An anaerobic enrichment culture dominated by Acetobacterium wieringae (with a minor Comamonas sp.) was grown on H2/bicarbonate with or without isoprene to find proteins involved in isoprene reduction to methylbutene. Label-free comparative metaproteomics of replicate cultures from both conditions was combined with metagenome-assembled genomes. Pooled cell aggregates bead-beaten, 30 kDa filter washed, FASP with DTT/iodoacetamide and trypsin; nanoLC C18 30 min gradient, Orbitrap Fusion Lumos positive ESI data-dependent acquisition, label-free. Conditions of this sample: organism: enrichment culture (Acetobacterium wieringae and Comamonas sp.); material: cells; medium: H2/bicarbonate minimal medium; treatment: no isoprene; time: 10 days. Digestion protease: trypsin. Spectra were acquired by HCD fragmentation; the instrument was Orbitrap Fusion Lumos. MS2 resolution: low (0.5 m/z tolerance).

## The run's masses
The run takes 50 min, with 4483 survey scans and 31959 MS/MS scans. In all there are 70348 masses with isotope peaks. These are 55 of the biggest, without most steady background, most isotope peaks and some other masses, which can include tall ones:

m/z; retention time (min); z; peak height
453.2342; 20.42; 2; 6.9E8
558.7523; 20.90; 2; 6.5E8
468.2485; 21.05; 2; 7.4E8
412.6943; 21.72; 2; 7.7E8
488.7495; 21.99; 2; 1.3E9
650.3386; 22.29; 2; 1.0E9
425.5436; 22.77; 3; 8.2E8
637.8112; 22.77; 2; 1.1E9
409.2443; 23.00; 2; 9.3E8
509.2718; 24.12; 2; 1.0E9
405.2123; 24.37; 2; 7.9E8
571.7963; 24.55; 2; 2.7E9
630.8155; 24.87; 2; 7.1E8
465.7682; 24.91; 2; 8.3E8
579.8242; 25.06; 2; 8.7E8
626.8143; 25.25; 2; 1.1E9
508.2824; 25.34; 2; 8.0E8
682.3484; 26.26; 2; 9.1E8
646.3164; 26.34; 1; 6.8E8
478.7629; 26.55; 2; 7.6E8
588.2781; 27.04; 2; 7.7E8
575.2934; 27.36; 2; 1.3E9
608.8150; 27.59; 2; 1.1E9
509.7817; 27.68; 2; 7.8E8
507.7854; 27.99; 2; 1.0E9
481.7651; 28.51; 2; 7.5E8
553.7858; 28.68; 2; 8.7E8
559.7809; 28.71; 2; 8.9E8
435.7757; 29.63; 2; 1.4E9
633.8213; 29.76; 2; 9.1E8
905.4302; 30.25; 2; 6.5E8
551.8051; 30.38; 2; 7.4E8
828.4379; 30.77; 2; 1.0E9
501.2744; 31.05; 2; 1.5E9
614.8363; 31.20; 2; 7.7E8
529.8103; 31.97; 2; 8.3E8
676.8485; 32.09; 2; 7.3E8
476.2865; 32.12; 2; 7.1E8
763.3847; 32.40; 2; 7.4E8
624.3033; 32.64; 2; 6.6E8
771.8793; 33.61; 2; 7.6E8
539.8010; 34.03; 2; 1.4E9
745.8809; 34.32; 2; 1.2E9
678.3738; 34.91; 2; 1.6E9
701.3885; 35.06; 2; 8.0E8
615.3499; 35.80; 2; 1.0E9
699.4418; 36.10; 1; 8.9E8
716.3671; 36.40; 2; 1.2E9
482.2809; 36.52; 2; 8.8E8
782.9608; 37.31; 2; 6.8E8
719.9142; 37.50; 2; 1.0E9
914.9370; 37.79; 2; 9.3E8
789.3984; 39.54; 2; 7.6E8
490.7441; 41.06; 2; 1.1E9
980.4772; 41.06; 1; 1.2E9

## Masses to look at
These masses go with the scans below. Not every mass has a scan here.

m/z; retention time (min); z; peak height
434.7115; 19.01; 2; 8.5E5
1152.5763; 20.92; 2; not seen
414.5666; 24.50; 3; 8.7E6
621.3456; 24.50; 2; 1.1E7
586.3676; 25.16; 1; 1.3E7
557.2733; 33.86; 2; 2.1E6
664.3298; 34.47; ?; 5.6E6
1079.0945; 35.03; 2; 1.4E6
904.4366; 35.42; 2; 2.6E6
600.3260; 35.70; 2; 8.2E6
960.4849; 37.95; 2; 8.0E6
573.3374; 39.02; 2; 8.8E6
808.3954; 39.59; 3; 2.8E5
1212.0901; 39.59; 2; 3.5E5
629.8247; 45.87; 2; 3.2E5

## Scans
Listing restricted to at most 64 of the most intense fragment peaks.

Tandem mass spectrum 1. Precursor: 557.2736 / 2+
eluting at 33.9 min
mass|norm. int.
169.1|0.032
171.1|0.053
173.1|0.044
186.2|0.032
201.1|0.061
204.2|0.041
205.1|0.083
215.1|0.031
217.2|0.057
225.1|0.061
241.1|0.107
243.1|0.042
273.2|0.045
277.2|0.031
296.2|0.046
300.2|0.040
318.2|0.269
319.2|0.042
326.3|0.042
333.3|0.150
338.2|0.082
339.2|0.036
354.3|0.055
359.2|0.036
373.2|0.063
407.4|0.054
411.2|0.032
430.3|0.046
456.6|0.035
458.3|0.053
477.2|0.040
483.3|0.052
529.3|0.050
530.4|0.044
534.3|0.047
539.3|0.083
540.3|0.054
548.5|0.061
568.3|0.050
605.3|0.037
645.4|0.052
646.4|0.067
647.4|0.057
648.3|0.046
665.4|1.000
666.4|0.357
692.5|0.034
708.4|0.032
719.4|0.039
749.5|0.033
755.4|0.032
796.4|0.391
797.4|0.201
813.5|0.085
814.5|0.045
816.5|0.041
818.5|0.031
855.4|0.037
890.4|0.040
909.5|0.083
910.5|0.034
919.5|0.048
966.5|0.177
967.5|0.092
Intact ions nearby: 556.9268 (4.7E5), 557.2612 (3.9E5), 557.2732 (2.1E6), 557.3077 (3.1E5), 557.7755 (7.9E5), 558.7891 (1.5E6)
Putative peptide: FGIMPTEYR
Est. probability: 0.99
Annotated peaks: 205.1: b2, 300.2: b3-H2O, 318.2: b3, 333.3: y5++, 338.2: y2, 568.3: y4, 665.4: y5, 666.4: y5 M+1, 796.4: y6, 797.4: y6 M+1, 909.5: y7, 910.5: y7 M+1, 966.5: y8, 967.5: y8 M+1

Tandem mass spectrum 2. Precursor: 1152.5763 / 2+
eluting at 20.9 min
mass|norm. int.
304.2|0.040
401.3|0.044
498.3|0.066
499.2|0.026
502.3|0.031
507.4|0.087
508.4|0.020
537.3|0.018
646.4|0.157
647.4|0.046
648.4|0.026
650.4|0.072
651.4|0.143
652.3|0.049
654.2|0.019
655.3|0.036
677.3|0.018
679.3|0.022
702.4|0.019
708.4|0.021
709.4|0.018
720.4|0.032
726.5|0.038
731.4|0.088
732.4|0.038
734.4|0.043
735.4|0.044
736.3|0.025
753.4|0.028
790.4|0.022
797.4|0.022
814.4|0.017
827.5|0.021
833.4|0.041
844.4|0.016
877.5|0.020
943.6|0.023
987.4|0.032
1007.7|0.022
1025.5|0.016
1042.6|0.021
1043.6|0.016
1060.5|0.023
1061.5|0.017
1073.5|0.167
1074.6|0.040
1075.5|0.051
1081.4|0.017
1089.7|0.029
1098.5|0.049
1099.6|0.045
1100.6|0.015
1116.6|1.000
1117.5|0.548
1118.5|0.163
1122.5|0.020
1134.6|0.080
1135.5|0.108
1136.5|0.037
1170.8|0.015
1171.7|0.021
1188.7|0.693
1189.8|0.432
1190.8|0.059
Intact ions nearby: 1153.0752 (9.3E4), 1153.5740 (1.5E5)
Putative peptide: no reliable match

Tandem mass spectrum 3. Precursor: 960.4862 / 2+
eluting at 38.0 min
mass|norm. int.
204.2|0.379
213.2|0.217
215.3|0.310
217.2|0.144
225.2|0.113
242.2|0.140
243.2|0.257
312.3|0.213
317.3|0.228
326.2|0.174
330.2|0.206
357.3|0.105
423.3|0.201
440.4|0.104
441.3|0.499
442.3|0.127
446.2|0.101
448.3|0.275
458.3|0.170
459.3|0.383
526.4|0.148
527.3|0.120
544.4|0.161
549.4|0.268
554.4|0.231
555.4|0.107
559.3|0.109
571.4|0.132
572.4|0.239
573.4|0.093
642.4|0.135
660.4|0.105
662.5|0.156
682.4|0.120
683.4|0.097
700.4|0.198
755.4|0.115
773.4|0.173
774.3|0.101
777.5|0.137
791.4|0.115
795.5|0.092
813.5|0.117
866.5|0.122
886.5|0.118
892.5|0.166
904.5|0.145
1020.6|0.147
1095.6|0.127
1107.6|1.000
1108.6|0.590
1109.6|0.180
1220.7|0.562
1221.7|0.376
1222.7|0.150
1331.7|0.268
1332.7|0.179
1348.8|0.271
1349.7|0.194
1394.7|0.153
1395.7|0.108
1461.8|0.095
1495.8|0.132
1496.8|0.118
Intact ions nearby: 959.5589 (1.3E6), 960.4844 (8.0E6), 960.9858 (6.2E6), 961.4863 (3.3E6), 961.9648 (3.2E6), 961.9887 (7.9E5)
Putative peptide: ELSELQISQDDLTMIGK
Est. probability: 0.99
Annotated peaks: 204.2: y2, 215.3: a2, 225.2: b2-H2O, 243.2: b2, 312.3: b3-H2O, 317.3: y3, 330.2: b3, 441.3: b4-H2O, 442.3: b4-H2O M+1, 448.3: y4, 459.3: b4, 544.4: a5, 549.4: y5, 554.4: b5-H2O, 555.4: b5-H2O M+1, 572.4: b5, 573.4: b5 M+1, 662.5: y6, 682.4: b6-H2O, 700.4: b6, 777.5: y7, 795.5: b7-H2O, 813.5: b7, 892.5: y8, 1020.6: y9, 1107.6: y10, 1108.6: y10 M+1, 1220.7: y11, 1221.7: y11 M+1, 1331.7: y12-NH3, 1332.7: y12-NH3 M+1, 1348.8: y12, 1349.7: y12 M+1, 1461.8: y13

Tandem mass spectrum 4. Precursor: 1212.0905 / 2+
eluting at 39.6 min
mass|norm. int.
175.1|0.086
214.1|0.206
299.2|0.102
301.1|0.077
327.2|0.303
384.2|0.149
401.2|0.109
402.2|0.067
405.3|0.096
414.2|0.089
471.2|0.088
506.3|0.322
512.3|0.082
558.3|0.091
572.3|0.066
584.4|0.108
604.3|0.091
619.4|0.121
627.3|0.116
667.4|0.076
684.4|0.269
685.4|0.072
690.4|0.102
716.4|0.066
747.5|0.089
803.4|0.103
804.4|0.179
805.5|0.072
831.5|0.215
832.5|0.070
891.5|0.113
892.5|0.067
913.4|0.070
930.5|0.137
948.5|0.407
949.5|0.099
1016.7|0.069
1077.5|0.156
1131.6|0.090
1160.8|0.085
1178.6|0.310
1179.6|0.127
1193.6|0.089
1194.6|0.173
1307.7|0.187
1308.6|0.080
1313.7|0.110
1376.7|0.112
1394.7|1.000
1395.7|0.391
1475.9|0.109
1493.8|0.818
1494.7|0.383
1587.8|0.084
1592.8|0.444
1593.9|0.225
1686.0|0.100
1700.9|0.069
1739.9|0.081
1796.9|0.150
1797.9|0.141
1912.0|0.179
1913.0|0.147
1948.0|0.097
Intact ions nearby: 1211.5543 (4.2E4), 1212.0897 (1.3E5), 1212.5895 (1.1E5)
Putative peptide: (carb)-GILGQDGFVVSETEGSGGAITTER
Est. probability: 0.85
Annotated peaks: 175.1: y1, 214.1: b2, 299.2: a3, 327.2: b3, 384.2: b4, 405.3: y3, 506.3: y4, 512.3: b5, 619.4: y5, 627.3: b6, 667.4: b7-NH3, 684.4: b7, 685.4: b7 M+1, 690.4: y6, 747.5: y7, 803.4: a8, 804.4: y8, 805.5: y8 M+1, 831.5: b8, 832.5: b8 M+1, 891.5: y9, 892.5: y9 M+1, 913.4: b9-NH3, 930.5: b9, 948.5: y10, 949.5: y10 M+1, 1077.5: y11, 1178.6: y12, 1179.6: y12 M+1, 1307.7: y13, 1308.6: y13 M+1, 1376.7: y14-H2O, 1394.7: y14, 1395.7: y14 M+1, 1475.9: b14, 1493.8: y15, 1494.7: y15 M+1, 1592.8: y16, 1593.9: y16 M+1, 1739.9: y17, 1796.9: y18, 1797.9: y18 M+1, 1912.0: y19, 1913.0: y19 M+1

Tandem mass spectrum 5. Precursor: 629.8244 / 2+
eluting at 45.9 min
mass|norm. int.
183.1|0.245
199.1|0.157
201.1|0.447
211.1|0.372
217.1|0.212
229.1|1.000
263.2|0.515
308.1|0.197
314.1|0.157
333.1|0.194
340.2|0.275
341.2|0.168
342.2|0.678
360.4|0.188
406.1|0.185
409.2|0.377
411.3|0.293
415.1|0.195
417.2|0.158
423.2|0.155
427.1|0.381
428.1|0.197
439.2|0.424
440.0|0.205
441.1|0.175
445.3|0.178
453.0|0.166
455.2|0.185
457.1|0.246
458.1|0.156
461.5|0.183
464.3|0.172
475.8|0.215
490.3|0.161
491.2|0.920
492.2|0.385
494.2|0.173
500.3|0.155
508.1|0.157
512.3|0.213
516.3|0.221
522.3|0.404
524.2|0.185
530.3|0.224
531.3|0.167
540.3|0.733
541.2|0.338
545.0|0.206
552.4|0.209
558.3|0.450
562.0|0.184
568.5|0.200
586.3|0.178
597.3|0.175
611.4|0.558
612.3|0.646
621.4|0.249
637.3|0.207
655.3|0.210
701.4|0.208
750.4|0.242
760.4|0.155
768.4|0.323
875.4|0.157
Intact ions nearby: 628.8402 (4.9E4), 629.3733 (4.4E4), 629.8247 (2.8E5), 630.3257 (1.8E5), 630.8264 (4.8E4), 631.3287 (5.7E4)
Putative peptide: EVESLPIPMIM
Est. probability: 0.99
Annotated peaks: 201.1: a2, 211.1: b2-H2O, 229.1: b2, 263.2: y2, 340.2: b3-H2O, 417.2: a4, 427.1: b4-H2O, 445.3: b4, 491.2: y4, 492.2: y4 M+1, 540.3: b5-H2O, 541.2: b5-H2O M+1, 558.3: b5, 637.3: b6-H2O, 655.3: b6, 701.4: y6, 750.4: b7-H2O, 768.4: b7

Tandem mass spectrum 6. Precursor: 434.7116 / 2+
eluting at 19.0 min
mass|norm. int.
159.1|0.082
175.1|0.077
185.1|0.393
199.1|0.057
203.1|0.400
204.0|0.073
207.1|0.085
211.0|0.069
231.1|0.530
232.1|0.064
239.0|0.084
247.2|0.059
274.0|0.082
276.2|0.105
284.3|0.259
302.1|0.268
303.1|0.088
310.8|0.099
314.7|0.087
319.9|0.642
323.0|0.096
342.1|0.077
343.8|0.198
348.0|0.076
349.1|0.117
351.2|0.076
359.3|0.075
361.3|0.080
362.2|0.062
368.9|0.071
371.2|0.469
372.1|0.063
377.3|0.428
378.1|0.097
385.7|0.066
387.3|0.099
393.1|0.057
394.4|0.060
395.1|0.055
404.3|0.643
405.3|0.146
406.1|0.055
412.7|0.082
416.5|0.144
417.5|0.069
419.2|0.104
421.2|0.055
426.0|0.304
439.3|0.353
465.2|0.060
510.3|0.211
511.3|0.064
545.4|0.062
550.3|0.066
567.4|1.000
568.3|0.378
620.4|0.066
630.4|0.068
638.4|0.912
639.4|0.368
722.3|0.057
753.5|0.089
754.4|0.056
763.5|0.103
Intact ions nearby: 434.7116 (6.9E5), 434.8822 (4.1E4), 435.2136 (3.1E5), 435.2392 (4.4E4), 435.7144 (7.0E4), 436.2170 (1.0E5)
Putative peptide: DDAYTRK
Est. probability: 0.99
Annotated peaks: 203.1: a2, 231.1: b2, 274.0: a3, 284.3: y4++ or b3-H2O, 302.1: b3, 319.9: y5++, 377.3: y6++, 387.3: y3-NH3, 404.3: y3, 405.3: y3 M+1, 426.0: prec-H2O++, 465.2: b4, 550.3: y4-NH3, 567.4: y4, 568.3: y4 M+1, 620.4: y5-H2O, 638.4: y5, 639.4: y5 M+1, 722.3: b6, 753.5: y6, 754.4: y6 M+1

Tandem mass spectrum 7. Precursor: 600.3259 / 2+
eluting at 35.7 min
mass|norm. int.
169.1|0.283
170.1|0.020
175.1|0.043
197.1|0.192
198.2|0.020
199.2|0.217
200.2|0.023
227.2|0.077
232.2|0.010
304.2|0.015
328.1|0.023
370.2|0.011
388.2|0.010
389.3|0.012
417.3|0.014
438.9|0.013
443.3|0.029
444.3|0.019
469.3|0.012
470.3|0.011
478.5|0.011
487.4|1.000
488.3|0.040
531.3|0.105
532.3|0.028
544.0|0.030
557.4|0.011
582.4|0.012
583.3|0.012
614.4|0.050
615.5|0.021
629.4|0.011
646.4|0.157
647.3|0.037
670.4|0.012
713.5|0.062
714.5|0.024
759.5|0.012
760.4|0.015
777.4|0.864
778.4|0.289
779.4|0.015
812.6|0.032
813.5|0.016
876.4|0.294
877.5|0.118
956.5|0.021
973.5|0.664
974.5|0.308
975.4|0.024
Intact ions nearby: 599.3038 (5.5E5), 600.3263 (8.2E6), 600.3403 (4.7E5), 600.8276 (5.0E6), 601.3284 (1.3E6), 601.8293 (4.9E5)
Putative peptide: LLPVMDNLER
Est. probability: 0.99
Annotated peaks: 175.1: y1, 199.2: a2, 227.2: b2, 304.2: y2, 417.3: y3, 487.4: y8++, 531.3: y4, 532.3: y4 M+1, 544.0: y9++, 646.4: y5, 647.3: y5 M+1, 777.4: y6, 778.4: y6 M+1, 876.4: y7, 877.5: y7 M+1, 956.5: y8-NH3, 973.5: y8, 974.5: y8 M+1

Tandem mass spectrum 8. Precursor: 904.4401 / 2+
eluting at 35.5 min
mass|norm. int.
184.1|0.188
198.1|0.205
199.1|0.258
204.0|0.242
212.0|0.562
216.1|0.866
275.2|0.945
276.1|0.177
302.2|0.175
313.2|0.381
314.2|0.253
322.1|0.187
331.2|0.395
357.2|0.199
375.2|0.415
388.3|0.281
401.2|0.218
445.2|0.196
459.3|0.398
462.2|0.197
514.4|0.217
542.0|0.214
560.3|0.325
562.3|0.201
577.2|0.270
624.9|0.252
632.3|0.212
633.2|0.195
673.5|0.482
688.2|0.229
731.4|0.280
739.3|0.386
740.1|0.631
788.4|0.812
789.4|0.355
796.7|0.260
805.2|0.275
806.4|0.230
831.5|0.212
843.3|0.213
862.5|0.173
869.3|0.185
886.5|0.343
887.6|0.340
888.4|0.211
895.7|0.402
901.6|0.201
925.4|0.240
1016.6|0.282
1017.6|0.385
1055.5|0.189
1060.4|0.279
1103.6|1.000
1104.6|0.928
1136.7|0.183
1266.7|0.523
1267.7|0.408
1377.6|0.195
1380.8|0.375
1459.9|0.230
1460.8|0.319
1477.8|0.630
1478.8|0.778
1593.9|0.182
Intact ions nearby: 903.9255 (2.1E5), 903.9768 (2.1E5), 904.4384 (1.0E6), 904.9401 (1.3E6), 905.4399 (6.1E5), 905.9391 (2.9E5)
Putative peptide: NTDPNYSDIDLTAIAGK
Est. probability: 0.99
Annotated peaks: 198.1: b2-H2O, 199.1: b2-NH3, 204.0: y2, 216.1: b2, 275.2: y3, 313.2: b3-H2O, 331.2: b3, 388.3: y4, 459.3: y5, 560.3: y6, 673.5: y7, 688.2: b6-NH3, 739.3: y14++, 788.4: y8, 789.4: y8 M+1, 895.7: prec-H2O++, 901.6: y9, 1016.6: y10, 1103.6: y11, 1266.7: y12, 1267.7: y12 M+1, 1380.8: y13, 1477.8: y14

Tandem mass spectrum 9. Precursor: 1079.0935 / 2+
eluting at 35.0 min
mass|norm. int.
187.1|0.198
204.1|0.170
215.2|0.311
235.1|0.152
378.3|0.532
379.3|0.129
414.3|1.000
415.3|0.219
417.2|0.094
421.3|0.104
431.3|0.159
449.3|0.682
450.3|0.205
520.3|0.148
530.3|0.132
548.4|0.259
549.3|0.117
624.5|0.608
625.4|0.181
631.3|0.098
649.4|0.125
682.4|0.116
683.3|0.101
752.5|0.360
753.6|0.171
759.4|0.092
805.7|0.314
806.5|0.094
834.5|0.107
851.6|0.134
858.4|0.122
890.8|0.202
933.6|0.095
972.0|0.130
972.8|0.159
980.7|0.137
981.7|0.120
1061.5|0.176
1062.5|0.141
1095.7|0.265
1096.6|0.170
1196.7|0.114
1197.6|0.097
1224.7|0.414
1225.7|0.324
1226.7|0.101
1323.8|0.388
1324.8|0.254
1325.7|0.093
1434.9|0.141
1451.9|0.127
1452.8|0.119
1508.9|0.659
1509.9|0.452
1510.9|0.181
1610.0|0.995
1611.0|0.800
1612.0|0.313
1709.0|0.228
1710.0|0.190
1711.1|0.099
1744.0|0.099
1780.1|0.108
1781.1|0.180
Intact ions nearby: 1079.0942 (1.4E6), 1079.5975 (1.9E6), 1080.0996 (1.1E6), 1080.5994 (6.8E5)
Putative peptide: TLYAVTGQVEDEVKPIPLGK
Est. probability: 0.99
Annotated peaks: 187.1: a2 or y2-NH3, 204.1: y2, 215.2: b2, 378.3: b3, 379.3: b3 M+1, 414.3: y4, 415.3: y4 M+1, 421.3: a4, 431.3: b4-H2O, 449.3: b4, 450.3: b4 M+1, 520.3: a5, 530.3: b5-H2O, 548.4: b5, 549.3: b5 M+1, 624.5: y6, 625.4: y6 M+1, 631.3: b6-H2O, 649.4: b6, 752.5: y7, 753.6: y7 M+1, 805.7: y15++, 806.5: a8, 834.5: b8, 851.6: y8, 890.8: y17++, 933.6: b9, 972.0: y18++, 980.7: y9, 1095.7: y10, 1096.6: y10 M+1, 1224.7: y11, 1225.7: y11 M+1, 1323.8: y12, 1324.8: y12 M+1, 1434.9: y13-NH3, 1451.9: y13, 1452.8: y13 M+1, 1508.9: y14, 1509.9: y14 M+1, 1610.0: y15, 1611.0: y15 M+1, 1709.0: y16, 1710.0: y16 M+1, 1744.0: b16, 1780.1: y17

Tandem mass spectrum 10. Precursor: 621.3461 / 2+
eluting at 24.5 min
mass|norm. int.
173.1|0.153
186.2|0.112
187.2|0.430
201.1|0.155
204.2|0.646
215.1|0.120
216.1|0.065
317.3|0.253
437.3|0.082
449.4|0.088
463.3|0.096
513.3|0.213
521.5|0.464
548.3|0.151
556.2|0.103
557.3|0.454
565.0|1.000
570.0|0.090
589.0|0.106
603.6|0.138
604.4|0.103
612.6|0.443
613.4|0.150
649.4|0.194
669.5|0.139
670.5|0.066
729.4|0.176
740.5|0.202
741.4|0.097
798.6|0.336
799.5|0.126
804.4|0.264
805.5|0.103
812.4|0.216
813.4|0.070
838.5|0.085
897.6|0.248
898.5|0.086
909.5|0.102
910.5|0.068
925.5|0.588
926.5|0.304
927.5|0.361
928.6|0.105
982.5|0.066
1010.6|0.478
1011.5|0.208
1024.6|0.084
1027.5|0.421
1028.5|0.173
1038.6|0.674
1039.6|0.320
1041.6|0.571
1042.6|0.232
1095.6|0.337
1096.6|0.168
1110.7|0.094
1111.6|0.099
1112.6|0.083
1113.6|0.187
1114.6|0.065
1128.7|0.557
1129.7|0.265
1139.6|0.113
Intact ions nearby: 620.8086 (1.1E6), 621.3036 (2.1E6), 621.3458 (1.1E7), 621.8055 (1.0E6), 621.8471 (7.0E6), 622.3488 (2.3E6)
Putative peptide: LSNEERPVIGK
Est. probability: 0.99
Annotated peaks: 173.1: a2, 186.2: y2-H2O, 187.2: y2-NH3, 201.1: b2, 204.2: y2, 317.3: y3, 463.3: b8++, 513.3: y5, 521.5: y9++, 548.3: b10++, 565.0: y10++, 612.6: prec-H2O++, 669.5: y6, 670.5: y6 M+1, 729.4: b6, 798.6: y7, 799.5: y7 M+1, 897.6: a8, 909.5: y8-H2O, 925.5: b8, 926.5: b8 M+1, 927.5: y8, 928.6: y8 M+1, 1024.6: y9-NH3, 1038.6: b9, 1039.6: b9 M+1, 1041.6: y9, 1042.6: y9 M+1, 1095.6: b10, 1096.6: b10 M+1, 1110.7: y10-H2O, 1111.6: y10-NH3, 1112.6: y10-NH3 M+1, 1128.7: y10, 1129.7: y10 M+1

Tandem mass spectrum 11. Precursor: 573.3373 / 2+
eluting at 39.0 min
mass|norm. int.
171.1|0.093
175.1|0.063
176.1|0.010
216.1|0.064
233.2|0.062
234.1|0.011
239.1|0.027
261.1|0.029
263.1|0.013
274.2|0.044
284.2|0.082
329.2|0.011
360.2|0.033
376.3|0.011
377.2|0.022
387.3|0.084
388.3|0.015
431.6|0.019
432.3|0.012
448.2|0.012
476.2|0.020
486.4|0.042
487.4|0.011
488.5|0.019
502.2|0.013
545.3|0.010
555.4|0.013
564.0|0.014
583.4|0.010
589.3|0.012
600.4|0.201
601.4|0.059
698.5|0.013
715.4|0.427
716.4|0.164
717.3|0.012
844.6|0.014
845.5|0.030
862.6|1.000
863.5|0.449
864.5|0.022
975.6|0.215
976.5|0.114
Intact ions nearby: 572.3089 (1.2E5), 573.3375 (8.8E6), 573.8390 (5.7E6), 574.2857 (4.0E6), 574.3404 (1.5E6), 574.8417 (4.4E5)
Putative peptide: GLIFDNVLVR
Est. probability: 0.99
Annotated peaks: 171.1: b2, 175.1: y1, 274.2: y2, 284.2: b3, 387.3: y3, 388.3: y3 M+1, 486.4: y4, 487.4: y4 M+1, 600.4: y5, 601.4: y5 M+1, 715.4: y6, 716.4: y6 M+1, 845.5: y7-NH3, 862.6: y7, 863.5: y7 M+1, 975.6: y8, 976.5: y8 M+1

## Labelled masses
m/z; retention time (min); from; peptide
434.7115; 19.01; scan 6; DDAYTRK
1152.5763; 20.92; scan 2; unlabelled
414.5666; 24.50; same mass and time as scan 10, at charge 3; LSNEERPVIGK
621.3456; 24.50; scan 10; LSNEERPVIGK
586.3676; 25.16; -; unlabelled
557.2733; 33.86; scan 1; FGIMPTEYR
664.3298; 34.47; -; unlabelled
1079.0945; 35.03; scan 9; TLYAVTGQVEDEVKPIPLGK
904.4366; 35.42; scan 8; NTDPNYSDIDLTAIAGK
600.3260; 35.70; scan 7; LLPVMDNLER
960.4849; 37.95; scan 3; ELSELQISQDDLTMIGK
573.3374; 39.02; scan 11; GLIFDNVLVR
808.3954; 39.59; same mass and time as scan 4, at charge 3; (carb)-GILGQDGFVVSETEGSGGAITTER
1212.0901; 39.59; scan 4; (carb)-GILGQDGFVVSETEGSGGAITTER
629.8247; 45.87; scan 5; EVESLPIPMIM